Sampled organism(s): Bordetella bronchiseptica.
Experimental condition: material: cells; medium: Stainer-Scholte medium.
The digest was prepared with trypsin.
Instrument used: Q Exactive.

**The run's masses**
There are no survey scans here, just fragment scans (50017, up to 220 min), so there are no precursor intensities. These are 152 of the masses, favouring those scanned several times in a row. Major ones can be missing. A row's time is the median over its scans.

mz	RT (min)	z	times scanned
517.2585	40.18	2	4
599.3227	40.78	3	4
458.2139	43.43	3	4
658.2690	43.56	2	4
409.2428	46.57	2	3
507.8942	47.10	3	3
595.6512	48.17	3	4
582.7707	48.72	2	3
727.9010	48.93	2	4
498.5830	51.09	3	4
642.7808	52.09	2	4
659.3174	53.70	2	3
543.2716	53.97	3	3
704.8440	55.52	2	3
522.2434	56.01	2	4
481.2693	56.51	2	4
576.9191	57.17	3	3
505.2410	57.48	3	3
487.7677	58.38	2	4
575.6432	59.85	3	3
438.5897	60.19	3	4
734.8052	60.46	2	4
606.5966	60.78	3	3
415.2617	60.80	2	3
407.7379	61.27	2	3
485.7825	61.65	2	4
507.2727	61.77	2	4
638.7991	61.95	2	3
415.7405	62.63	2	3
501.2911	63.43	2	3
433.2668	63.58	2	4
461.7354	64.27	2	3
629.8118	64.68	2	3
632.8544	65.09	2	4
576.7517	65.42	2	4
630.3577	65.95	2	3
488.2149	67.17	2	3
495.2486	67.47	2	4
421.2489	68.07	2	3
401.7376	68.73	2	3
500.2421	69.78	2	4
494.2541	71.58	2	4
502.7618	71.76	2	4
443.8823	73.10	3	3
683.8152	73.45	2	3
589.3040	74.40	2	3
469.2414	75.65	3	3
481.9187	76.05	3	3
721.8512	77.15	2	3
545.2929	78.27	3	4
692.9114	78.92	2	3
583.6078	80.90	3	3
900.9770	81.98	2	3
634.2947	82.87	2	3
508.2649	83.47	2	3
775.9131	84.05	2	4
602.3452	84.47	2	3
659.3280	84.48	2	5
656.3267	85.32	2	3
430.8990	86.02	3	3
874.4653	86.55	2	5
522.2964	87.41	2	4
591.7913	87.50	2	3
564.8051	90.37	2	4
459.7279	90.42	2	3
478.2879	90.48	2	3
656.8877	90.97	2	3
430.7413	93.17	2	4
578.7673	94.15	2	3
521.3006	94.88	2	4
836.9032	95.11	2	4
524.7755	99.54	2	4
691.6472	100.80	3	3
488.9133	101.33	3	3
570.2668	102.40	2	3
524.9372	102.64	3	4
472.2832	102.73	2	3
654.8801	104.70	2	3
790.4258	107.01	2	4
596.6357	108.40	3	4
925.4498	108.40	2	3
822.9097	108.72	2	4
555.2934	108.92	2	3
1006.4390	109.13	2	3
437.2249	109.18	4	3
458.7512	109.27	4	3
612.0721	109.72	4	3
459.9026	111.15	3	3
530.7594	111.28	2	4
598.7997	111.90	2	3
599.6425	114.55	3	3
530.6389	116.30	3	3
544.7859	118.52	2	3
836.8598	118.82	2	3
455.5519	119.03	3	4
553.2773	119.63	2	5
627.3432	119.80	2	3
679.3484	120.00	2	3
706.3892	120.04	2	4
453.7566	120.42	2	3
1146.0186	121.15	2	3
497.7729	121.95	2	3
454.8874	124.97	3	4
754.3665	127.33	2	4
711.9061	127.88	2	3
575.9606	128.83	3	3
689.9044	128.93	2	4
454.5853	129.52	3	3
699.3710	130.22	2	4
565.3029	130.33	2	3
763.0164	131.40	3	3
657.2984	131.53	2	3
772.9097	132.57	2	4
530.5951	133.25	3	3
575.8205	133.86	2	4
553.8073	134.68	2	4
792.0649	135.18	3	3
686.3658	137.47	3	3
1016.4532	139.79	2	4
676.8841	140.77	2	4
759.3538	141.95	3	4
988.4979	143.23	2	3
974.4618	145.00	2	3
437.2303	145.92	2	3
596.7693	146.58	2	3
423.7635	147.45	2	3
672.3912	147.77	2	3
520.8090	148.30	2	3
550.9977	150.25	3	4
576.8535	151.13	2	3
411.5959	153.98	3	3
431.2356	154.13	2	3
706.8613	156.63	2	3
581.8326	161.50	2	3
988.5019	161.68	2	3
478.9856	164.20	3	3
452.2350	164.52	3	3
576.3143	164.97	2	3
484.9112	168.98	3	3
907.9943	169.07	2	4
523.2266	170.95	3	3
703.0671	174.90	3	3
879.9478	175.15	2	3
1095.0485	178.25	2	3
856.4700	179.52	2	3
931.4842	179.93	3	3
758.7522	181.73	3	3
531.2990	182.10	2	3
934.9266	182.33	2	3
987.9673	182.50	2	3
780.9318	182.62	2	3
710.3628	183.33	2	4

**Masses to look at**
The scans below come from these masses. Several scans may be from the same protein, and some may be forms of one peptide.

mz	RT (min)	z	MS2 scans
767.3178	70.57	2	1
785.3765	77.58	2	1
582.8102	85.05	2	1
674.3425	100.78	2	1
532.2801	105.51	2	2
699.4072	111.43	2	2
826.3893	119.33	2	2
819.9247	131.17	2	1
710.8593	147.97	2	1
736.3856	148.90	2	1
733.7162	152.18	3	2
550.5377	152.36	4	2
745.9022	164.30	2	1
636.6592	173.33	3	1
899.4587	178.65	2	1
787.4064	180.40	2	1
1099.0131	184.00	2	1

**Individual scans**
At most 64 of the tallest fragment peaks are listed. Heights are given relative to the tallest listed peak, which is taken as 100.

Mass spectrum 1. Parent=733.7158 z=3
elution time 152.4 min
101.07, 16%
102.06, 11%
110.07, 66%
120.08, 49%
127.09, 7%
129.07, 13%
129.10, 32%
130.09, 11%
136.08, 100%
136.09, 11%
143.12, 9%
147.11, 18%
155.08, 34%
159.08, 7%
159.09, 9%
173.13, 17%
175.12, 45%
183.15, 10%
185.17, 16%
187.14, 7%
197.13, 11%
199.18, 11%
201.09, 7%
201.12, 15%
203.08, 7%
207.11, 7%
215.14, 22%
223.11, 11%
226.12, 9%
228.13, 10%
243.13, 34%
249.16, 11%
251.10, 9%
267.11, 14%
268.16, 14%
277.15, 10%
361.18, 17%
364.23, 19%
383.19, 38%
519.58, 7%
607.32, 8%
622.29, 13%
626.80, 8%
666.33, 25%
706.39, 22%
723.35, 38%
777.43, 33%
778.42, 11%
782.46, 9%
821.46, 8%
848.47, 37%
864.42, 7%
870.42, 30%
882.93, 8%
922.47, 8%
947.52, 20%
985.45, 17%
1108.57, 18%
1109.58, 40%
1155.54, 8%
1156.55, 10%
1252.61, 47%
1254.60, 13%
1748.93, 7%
Assignment: LLHEGGVAAVPGLDFGPAHGER (99%)
Matched peaks: {"102.06": "immonium E", "110.07": "immonium H", "120.08": "immonium F", "127.09": "internal-PG-CO", "155.08": "internal-PG", "175.12": "y1", "197.13": "internal-VP", "199.18": "a2", "226.12": "internal-GPA", "228.13": "internal-GVA", "267.11": "internal-HE", "268.16": "internal-AVP", "361.18": "y3", "364.23": "b3", "383.19": "internal-PGLD", "607.32": "b6", "626.80": "y12(2+)", "666.33": "y6", "706.39": "b7", "723.35": "y7", "777.43": "b8", "848.47": "b9", "870.42": "y8", "947.52": "b10", "985.45": "y9", "1155.54": "y11", "1156.55": "y11+i", "1252.61": "y12"}

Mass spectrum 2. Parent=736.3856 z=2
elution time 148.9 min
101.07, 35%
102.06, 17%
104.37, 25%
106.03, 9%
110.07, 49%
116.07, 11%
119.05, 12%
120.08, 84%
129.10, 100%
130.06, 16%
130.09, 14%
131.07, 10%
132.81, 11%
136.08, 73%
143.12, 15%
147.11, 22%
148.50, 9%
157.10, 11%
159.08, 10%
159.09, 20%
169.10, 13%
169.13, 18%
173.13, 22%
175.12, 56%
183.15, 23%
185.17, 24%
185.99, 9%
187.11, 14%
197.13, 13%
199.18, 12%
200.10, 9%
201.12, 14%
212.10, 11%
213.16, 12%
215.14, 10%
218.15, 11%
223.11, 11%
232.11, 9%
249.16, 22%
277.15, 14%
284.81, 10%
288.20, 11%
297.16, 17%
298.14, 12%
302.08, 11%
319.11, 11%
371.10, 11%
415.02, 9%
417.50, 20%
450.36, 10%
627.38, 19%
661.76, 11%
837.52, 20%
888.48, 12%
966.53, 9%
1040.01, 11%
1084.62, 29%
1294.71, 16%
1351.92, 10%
Assignment: no peptide assigned

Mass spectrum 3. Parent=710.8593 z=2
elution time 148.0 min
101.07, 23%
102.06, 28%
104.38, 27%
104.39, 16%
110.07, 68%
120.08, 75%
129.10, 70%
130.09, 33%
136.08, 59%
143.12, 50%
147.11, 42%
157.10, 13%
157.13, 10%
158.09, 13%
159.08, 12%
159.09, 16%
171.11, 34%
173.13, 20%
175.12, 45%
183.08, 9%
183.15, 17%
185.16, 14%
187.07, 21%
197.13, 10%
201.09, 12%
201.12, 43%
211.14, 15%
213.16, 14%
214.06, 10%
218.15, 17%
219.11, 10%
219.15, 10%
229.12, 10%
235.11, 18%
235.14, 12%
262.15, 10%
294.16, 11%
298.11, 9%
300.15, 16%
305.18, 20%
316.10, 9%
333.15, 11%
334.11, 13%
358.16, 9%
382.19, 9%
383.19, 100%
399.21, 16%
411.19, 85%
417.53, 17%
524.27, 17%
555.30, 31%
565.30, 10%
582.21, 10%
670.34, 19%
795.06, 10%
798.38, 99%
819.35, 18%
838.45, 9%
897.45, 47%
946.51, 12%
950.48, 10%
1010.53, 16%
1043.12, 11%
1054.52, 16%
Assignment: [Gln->pyro-Glu]-QADILVGADGVHSR (99%)
Matched peaks: {"101.07": "immonium Q", "110.07": "immonium H", "158.09": "y1-NH3", "175.12": "y1", "183.08": "b2", "262.15": "y2", "294.16": "internal-GVH", "298.11": "b3", "300.15": "internal-ADI", "382.19": "y3-NH3", "383.19": "a4", "399.21": "y3", "411.19": "b4", "524.27": "b5", "555.30": "y5", "670.34": "y6", "798.38": "y8", "897.45": "y9", "1010.53": "y10"}

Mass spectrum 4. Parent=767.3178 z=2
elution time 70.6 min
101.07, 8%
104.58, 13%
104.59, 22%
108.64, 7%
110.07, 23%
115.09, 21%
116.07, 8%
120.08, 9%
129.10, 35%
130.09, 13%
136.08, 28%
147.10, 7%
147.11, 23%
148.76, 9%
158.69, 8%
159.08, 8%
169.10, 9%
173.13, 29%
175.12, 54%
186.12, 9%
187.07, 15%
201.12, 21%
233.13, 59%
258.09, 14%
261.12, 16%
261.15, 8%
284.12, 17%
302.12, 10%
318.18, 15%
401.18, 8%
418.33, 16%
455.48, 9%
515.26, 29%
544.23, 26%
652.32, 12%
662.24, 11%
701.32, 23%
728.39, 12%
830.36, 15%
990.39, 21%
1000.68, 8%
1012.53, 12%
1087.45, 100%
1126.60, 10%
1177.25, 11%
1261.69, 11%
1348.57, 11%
Assignment: GEPYPC[Carbamidomethyl]EGEPQDR (99%)
Matched peaks: {"101.07": "immonium Q", "136.08": "immonium Y", "159.08": "a2", "175.12": "y1", "187.07": "b2", "284.12": "b3", "401.18": "y3-NH3", "515.26": "y4", "544.23": "y9(2+)", "701.32": "y6", "830.36": "y7", "990.39": "y8", "1087.45": "y9"}

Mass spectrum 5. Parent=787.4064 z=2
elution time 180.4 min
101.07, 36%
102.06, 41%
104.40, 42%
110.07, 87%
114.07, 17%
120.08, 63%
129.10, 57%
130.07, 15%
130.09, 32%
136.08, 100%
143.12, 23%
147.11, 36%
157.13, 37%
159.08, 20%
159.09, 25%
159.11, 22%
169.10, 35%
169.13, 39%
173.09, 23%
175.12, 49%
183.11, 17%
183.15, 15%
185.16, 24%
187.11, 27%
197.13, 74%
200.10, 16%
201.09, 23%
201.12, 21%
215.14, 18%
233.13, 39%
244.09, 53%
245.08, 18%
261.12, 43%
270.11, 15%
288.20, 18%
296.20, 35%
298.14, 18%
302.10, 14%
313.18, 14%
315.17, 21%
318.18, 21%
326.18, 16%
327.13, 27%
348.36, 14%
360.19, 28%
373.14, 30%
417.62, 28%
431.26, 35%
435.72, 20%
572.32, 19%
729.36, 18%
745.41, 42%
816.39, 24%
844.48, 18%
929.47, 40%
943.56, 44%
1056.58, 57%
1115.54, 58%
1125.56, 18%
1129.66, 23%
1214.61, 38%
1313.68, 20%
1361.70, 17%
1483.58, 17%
Assignment: YPVVWLEDTQPAR (99%)
Matched peaks: {"101.07": "immonium Q", "102.06": "immonium E", "136.08": "immonium Y", "159.09": "immonium W", "175.12": "y1", "233.13": "a2", "261.12": "b2", "296.20": "internal-PVV", "326.18": "y3-NH3", "360.19": "b3", "572.32": "y5", "816.39": "y7", "929.47": "y8", "1115.54": "y9", "1214.61": "y10", "1313.68": "y11"}

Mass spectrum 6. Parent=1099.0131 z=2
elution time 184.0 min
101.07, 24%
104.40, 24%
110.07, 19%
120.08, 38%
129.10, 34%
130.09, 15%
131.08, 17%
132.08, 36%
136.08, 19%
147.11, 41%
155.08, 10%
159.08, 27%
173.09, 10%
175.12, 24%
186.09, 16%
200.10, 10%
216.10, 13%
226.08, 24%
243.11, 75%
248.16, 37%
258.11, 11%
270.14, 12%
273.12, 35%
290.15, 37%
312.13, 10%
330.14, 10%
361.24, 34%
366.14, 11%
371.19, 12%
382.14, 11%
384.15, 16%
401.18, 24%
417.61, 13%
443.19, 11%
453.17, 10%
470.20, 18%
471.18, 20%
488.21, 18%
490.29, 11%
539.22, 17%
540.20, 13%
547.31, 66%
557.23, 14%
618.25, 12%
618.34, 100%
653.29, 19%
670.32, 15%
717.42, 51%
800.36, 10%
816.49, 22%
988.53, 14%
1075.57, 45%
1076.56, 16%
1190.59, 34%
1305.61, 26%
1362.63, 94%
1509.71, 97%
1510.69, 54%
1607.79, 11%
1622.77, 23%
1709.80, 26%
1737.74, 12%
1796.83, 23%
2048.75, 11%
Assignment: SANQSSLFGDDSGDVVAGELTK (99%)
Matched peaks: {"101.07": "immonium Q", "120.08": "immonium F", "129.10": "y1-H2O", "130.09": "y1-NH3", "131.08": "a2", "147.11": "y1", "159.08": "b2", "186.09": "internal-AN", "216.10": "internal-QS", "243.11": "internal-NQ", "248.16": "y2", "258.11": "internal-AGE", "273.12": "b3", "312.13": "internal-NQS-H2O", "330.14": "internal-NQS", "361.24": "y3", "371.19": "internal-GDVV", "384.15": "b4-NH3", "401.18": "b4", "470.20": "b5-H2O", "471.18": "b5-NH3", "488.21": "b5", "490.29": "y4", "547.31": "y5", "557.23": "b6-H2O", "618.34": "y6", "670.32": "b7-H2O", "717.42": "y7", "816.49": "y8", "988.53": "y10", "1075.57": "y11", "1190.59": "y12", "1305.61": "y13", "1362.63": "y14", "1509.71": "y15", "1622.77": "y16", "1709.80": "y17", "1796.83": "y18"}

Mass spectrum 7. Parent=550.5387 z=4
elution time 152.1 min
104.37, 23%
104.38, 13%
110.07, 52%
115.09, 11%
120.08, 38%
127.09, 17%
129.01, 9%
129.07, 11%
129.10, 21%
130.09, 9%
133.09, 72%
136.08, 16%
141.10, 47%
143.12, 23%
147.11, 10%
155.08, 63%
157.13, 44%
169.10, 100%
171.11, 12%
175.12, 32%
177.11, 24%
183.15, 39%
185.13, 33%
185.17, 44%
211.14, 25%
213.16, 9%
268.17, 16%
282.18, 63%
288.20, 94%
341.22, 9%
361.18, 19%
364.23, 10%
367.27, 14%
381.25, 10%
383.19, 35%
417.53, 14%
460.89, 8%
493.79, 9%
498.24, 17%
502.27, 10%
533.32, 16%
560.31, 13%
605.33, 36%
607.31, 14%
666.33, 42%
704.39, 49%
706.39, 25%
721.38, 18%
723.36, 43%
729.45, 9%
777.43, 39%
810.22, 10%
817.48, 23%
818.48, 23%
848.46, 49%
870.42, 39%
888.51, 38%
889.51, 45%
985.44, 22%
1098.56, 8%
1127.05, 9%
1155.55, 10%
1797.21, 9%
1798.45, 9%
The same neutral mass as scan 1, at another charge and at about the same time. Recurring here: that scan's b9, y1, y3, y6, y7, y8, y9 and y11.
Assignment: LLHEGGVAAVPGLDFGPAHGER (99%)
Matched peaks: {"110.07": "immonium H", "120.08": "immonium F", "175.12": "y1", "268.17": "internal-AVP", "341.22": "internal-VAAV", "361.18": "y3", "364.23": "b3", "383.19": "internal-PGLD", "498.24": "y4", "607.31": "b6", "666.33": "y6", "706.39": "b7", "723.36": "y7", "777.43": "b8", "848.46": "b9", "870.42": "y8", "985.44": "y9", "1155.55": "y11"}

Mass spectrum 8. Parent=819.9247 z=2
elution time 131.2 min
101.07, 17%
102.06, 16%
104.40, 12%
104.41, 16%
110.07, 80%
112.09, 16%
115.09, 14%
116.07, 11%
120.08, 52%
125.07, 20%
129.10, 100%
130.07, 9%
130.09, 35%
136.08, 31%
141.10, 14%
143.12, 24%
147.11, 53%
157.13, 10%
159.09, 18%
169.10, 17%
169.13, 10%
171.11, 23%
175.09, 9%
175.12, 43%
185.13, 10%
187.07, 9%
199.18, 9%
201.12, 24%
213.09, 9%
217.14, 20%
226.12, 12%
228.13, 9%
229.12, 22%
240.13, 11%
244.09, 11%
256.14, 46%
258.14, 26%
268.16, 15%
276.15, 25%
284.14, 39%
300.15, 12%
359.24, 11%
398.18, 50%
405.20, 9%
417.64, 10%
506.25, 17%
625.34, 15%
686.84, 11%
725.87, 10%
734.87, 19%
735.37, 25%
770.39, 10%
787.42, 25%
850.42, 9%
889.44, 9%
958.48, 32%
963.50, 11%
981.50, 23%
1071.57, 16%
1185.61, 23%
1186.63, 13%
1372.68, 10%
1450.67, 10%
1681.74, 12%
Assignment: VAPWNLHTTLTEEK (99%)
Matched peaks: {"102.06": "immonium E", "110.07": "immonium H", "129.10": "y1-H2O", "130.09": "y1-NH3", "143.12": "a2", "147.11": "y1", "159.09": "immonium W", "171.11": "b2", "258.14": "y2-H2O", "268.16": "b3", "276.15": "y2", "398.18": "internal-PWN", "405.20": "y3", "506.25": "y4", "725.87": "y12-H2O(2+)", "734.87": "y12(2+)", "735.37": "y12(2+)+i", "770.39": "y13(2+)", "958.48": "y8", "1071.57": "y9", "1185.61": "y10"}

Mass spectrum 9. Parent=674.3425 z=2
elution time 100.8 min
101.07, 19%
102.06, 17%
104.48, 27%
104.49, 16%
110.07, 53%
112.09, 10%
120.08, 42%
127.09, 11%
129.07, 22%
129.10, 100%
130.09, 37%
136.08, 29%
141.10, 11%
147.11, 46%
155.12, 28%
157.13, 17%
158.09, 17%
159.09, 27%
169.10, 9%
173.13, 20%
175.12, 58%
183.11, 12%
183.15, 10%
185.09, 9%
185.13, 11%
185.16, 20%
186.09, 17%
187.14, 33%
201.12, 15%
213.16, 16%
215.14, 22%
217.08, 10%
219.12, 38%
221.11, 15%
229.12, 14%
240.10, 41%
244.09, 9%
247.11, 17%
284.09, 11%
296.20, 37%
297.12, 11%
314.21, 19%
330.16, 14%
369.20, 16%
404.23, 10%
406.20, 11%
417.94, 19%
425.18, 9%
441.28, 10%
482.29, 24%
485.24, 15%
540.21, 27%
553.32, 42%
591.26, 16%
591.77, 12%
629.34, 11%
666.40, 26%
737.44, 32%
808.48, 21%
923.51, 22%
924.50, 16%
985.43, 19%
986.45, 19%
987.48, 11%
Assignment: [Gln->pyro-Glu]-QQGQDAAIALGHR (99%)
Matched peaks: {"101.07": "immonium Q", "110.07": "immonium H", "112.09": "immonium R-NH3", "158.09": "y1-NH3", "175.12": "y1", "240.10": "b2", "297.12": "b3", "369.20": "y3", "425.18": "b4", "482.29": "y4", "540.21": "b5", "553.32": "y5", "666.40": "y6", "737.44": "y7", "808.48": "y8", "923.51": "y9"}

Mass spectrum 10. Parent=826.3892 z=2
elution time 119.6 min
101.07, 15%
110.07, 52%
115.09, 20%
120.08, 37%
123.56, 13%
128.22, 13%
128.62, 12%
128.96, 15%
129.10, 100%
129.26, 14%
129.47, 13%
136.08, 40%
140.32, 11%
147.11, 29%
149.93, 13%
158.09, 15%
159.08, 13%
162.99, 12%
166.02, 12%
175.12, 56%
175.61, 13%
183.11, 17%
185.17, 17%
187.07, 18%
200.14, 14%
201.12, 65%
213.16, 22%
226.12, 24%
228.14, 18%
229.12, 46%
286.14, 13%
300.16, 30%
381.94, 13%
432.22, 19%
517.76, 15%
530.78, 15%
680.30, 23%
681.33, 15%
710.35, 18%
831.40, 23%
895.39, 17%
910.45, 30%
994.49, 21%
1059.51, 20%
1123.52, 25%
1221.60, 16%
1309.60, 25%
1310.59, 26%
Assignment: unidentified

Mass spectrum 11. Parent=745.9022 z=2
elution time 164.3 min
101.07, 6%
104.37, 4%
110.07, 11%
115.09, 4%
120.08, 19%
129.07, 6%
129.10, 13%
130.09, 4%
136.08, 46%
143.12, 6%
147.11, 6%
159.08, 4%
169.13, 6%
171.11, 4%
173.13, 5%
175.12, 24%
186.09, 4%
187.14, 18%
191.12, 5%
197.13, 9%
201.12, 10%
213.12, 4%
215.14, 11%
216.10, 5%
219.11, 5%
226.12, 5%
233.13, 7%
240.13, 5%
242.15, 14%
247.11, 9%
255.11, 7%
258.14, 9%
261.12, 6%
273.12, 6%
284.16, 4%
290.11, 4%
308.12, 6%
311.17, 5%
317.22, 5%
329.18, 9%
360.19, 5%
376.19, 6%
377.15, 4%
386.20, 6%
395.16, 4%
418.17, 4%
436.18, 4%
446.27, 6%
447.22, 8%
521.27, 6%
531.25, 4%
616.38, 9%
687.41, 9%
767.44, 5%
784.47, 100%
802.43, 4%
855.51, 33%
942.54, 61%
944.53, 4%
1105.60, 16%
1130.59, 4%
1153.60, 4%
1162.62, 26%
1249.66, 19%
Assignment: AGLSGYSAPAGLSALR (99%)
Matched peaks: {"101.07": "a2", "129.07": "b2", "136.08": "immonium Y", "143.12": "internal-GL-CO", "159.08": "internal-SA", "171.11": "internal-GL", "173.13": "internal-LS-CO", "175.12": "y1", "201.12": "internal-LS", "226.12": "internal-PAG", "240.13": "internal-APA", "242.15": "b3", "258.14": "internal-GLS", "290.11": "internal-SGY-H2O", "308.12": "internal-SGY", "311.17": "b4-H2O", "329.18": "b4", "386.20": "b5", "446.27": "y4", "531.25": "b6-H2O", "616.38": "y6", "687.41": "y7", "767.44": "y8-NH3", "784.47": "y8", "855.51": "y9", "942.54": "y10", "1105.60": "y11", "1162.62": "y12", "1249.66": "y13"}

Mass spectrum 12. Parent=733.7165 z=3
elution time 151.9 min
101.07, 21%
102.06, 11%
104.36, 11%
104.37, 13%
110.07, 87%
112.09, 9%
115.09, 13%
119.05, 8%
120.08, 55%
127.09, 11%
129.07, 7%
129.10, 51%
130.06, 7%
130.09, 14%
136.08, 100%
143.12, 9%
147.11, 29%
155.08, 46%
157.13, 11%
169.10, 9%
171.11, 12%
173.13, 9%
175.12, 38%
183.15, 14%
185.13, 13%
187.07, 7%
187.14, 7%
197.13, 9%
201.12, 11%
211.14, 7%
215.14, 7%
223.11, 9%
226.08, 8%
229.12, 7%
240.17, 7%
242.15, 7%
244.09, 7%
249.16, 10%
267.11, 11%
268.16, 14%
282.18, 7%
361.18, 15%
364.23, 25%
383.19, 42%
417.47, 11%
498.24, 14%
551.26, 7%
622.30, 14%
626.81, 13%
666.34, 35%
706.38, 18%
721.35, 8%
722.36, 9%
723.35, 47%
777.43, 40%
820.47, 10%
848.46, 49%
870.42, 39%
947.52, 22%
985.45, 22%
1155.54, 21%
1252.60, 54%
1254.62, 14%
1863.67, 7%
The same neutral mass as scan 7, at another charge and at about the same time. Shared peaks include that scan's y1, y3, y4, y6, y7, y8, y9 and y11.
Assignment: LLHEGGVAAVPGLDFGPAHGER (99%)
Matched peaks: {"102.06": "immonium E", "110.07": "immonium H", "112.09": "immonium R-NH3", "120.08": "immonium F", "127.09": "internal-PG-CO", "143.12": "internal-VA-CO", "155.08": "internal-PG", "169.10": "internal-PA", "171.11": "internal-VA", "175.12": "y1", "187.07": "internal-EG", "197.13": "internal-VP", "201.12": "internal-LD-CO", "226.08": "internal-EGG-H2O", "229.12": "internal-LD", "242.15": "internal-VAA", "244.09": "internal-EGG", "267.11": "internal-HE", "268.16": "internal-AVP", "361.18": "y3", "364.23": "b3", "383.19": "internal-PGLD", "498.24": "y4", "626.81": "y12(2+)", "666.34": "y6", "706.38": "b7", "723.35": "y7", "777.43": "b8", "820.47": "a9", "848.46": "b9", "870.42": "y8", "947.52": "b10", "985.45": "y9", "1155.54": "y11", "1252.60": "y12"}

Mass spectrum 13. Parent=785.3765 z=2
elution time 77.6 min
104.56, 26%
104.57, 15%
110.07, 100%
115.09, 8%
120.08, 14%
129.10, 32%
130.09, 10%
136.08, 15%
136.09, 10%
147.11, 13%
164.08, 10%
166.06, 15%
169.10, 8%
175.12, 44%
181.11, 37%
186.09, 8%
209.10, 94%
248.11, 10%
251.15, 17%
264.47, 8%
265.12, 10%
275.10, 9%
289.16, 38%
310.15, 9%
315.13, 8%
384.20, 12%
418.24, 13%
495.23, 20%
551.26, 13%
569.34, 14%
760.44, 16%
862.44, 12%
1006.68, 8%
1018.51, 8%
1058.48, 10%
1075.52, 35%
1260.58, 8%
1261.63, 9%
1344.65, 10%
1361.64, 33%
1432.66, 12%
Assignment: HATGQPAQIDFDNR (99%)
Matched peaks: {"110.07": "immonium H", "120.08": "immonium F", "169.10": "internal-PA", "175.12": "y1", "181.11": "a2", "186.09": "internal-GQ", "209.10": "b2", "289.16": "y2", "310.15": "b3", "495.23": "b5", "551.26": "y4", "1058.48": "y9-NH3", "1075.52": "y9", "1361.64": "y12"}

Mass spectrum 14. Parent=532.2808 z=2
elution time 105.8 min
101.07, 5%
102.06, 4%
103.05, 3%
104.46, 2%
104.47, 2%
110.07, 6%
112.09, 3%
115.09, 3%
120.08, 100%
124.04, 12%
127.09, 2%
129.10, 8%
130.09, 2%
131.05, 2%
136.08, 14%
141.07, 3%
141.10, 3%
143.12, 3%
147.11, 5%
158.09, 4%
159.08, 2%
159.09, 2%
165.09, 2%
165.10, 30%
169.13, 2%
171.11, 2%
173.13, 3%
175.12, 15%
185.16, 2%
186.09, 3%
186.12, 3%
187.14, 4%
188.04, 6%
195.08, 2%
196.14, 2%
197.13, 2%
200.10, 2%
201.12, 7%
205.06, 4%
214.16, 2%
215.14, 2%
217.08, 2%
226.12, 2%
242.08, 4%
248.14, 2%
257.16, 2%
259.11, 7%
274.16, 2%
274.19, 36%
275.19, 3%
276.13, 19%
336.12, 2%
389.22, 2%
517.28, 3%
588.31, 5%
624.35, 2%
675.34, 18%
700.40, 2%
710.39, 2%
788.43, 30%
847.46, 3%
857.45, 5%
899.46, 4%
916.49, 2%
Assignment: FQLSAQDVR (99%)
Matched peaks: {"101.07": "immonium Q", "112.09": "immonium R-NH3", "120.08": "immonium F", "141.07": "internal-SA-H2O", "158.09": "y1-NH3", "159.08": "internal-SA", "173.13": "internal-LS-CO", "175.12": "y1", "200.10": "internal-AQ", "201.12": "internal-LS", "248.14": "a2", "257.16": "y2-NH3", "259.11": "b2-NH3", "274.19": "y2", "276.13": "b2", "389.22": "b3", "517.28": "y4", "588.31": "y5", "675.34": "b6", "788.43": "y7", "899.46": "y8-NH3", "916.49": "y8"}

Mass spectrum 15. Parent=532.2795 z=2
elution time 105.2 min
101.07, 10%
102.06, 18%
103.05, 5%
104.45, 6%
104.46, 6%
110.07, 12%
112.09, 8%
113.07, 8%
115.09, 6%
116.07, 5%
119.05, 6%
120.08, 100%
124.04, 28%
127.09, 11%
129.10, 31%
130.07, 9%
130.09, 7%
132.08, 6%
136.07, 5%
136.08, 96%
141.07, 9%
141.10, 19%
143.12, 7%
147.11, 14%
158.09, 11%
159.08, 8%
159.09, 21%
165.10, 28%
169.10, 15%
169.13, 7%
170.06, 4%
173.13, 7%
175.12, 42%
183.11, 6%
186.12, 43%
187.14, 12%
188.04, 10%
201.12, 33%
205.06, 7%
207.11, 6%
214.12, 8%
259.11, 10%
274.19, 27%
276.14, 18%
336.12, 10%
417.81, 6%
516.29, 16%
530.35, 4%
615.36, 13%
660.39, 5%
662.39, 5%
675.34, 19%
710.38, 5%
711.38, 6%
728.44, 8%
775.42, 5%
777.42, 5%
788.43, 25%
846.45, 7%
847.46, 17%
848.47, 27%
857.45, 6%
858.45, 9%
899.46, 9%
Same precursor as scan 14. The peaks in common include scan 14's b2, b6, y1, y2 and y7.
Assignment: FQLSAQDVR (95%)
Matched peaks: {"101.07": "immonium Q", "112.09": "immonium R-NH3", "120.08": "immonium F", "158.09": "y1-NH3", "175.12": "y1", "259.11": "b2-NH3", "274.19": "y2", "276.14": "b2", "675.34": "b6", "788.43": "y7", "899.46": "y8-NH3"}

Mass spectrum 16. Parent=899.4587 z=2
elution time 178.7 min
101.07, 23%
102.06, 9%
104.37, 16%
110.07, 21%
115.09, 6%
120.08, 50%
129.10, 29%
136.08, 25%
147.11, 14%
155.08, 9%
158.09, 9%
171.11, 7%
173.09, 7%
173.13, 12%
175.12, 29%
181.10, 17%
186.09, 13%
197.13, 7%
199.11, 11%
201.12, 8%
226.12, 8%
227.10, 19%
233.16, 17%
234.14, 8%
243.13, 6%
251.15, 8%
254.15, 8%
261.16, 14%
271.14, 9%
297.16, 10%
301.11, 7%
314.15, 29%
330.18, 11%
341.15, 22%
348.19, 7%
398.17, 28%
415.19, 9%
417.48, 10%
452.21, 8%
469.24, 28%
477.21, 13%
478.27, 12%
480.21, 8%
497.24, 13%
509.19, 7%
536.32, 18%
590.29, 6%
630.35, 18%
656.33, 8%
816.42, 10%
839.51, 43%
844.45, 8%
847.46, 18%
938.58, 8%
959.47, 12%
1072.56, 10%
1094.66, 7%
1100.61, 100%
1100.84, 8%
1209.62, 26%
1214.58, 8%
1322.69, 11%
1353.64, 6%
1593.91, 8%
Assignment: AEPEN[Deamidated]GVPGVPVDVVYR (55%); or AEPENGVPGVPVDVVYR selected as M+1 (5%)
A deamidated peptide is hard to tell from a heavier isotope of the unmodified one.
Matched peaks (top candidate): {"102.06": "immonium E", "136.08": "immonium Y", "158.09": "y1-NH3", "173.09": "a2", "175.12": "y1", "254.15": "internal-GVP", "536.32": "y4", "847.46": "y7", "1100.61": "y10"}

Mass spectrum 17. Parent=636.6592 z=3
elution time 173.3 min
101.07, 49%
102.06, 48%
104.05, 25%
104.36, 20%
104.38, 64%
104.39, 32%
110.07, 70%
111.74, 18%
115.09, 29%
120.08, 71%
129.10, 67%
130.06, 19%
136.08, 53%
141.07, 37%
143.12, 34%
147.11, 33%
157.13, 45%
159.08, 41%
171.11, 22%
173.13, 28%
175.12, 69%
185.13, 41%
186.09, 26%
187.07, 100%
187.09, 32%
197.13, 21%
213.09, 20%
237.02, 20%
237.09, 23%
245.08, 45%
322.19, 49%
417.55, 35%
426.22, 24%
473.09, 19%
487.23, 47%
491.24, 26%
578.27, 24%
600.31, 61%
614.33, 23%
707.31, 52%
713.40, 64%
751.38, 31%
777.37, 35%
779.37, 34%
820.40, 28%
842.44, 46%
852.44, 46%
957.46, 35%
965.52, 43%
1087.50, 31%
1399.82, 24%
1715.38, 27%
Assignment: IGEQMAEAILTHENVPR (90%)
Matched peaks: {"101.07": "immonium Q", "102.06": "immonium E", "104.05": "immonium M", "110.07": "immonium H", "143.12": "a2", "171.11": "b2", "175.12": "y1", "614.33": "y5", "751.38": "y6", "852.44": "y7", "965.52": "y8"}
Likely also present: GNPTVEC[Carbamidomethyl]DVLLESGAMGR, charge 3, m/z 635.63; its peaks: y5 491.24, y6 578.27, y7 707.31, y8 820.40

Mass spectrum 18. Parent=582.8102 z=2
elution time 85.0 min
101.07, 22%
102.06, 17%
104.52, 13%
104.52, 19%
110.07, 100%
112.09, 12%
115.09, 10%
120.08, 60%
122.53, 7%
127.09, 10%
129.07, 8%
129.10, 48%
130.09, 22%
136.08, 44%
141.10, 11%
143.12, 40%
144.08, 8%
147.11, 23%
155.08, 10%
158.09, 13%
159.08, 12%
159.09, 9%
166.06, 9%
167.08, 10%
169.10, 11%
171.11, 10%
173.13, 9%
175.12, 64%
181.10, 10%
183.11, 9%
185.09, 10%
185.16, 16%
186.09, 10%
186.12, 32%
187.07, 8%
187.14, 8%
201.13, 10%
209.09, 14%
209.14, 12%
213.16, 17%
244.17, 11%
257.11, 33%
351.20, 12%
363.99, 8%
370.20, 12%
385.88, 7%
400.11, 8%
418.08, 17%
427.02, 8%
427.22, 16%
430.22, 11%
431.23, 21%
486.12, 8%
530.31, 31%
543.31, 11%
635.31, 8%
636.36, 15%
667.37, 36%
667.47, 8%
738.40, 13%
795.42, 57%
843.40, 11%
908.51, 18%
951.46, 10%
Assignment: unidentified

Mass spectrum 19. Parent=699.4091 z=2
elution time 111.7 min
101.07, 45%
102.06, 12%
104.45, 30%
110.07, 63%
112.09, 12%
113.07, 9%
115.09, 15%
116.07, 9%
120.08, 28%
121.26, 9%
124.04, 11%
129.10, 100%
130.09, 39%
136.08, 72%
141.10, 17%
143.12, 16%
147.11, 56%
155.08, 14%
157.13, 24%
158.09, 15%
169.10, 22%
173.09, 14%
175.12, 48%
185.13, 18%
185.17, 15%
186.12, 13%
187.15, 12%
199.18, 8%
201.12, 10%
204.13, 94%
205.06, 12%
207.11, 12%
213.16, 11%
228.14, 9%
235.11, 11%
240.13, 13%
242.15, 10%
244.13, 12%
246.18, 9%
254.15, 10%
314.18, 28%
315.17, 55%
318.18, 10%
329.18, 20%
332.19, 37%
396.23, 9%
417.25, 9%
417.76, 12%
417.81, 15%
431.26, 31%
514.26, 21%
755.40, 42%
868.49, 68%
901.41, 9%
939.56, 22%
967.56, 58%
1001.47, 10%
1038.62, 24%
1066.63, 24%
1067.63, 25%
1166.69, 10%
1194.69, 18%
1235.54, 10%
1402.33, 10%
Assignment: LREDQLLVVQGK (99%)
Matched peaks: {"101.07": "immonium Q", "102.06": "immonium E", "112.09": "immonium R-NH3", "129.10": "y1-H2O", "130.09": "y1-NH3", "147.11": "y1", "186.12": "y2-H2O", "204.13": "y2", "314.18": "y3-H2O", "315.17": "y3-NH3", "332.19": "y3", "431.26": "y4", "514.26": "b4", "755.40": "b6", "868.49": "b7", "939.56": "a8", "967.56": "b8", "1066.63": "b9", "1067.63": "b9+i", "1166.69": "a10", "1194.69": "b10"}

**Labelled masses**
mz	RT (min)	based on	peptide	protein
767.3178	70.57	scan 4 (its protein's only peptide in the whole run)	GEPYPC[Carbamidomethyl]EGEPQDR	ABC transporter, substrate-binding protein, family 5 (A0ABR4RCZ0) (rests on one peptide)
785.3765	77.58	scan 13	HATGQPAQIDFDNR	selU
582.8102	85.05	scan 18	no label	-
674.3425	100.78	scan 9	[Gln->pyro-Glu]-QQGQDAAIALGHR	selU
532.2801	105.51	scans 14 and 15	FQLSAQDVR	Aminotransferase (A0ABR4R914)
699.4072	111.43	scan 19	LREDQLLVVQGK	DNA polymerase III subunit alpha (A0ABR4RHB4)
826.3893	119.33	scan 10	no label	-
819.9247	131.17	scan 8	VAPWNLHTTLTEEK	DNA polymerase III subunit alpha (A0ABR4RHB4)
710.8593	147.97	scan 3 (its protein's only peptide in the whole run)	[Gln->pyro-Glu]-QADILVGADGVHSR	Monooxygenase (A0A0H3LTN8) (rests on one peptide)
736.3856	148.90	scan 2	no label	-
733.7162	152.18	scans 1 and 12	LLHEGGVAAVPGLDFGPAHGER	Aminotransferase (A0ABR4R914)
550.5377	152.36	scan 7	LLHEGGVAAVPGLDFGPAHGER	Aminotransferase (A0ABR4R914)
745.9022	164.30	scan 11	AGLSGYSAPAGLSALR	Aminotransferase (A0ABR4R914)
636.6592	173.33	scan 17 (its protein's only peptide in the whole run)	IGEQMAEAILTHENVPR	Oligopeptide/dipeptide transporter, C-terminal domain protein (A0ABR4RLX8) (rests on one peptide)
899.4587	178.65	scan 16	AEPEN[Deamidated]GVPGVPVDVVYR (uncertain)	DNA polymerase III subunit alpha (A0ABR4RHB4), if the peptide is right
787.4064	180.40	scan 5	YPVVWLEDTQPAR	selU
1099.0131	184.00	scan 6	SANQSSLFGDDSGDVVAGELTK	DNA polymerase III subunit alpha (A0ABR4RHB4)

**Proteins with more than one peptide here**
- Scans 1, 7, 11, 12, 14 and 15: 3 peptides of Aminotransferase (L490_1143, A0ABR4R914). These scans cover residues 59-74, 150-158 and 339-360 of its 384 residues.
- Scans 5, 9 and 13: 3 peptides of tRNA 2-selenouridine synthase (selU, Q7WE96). These scans cover residues 55-67, 182-195 and 236-248 of its 368 residues.
- Scans 6, 8 and 19: 3 peptides of DNA polymerase III subunit alpha (L490_3254, A0ABR4RHB4). These scans cover residues 953-988 and 1072-1083 of its 1191 residues. Scan 16 may belong here too.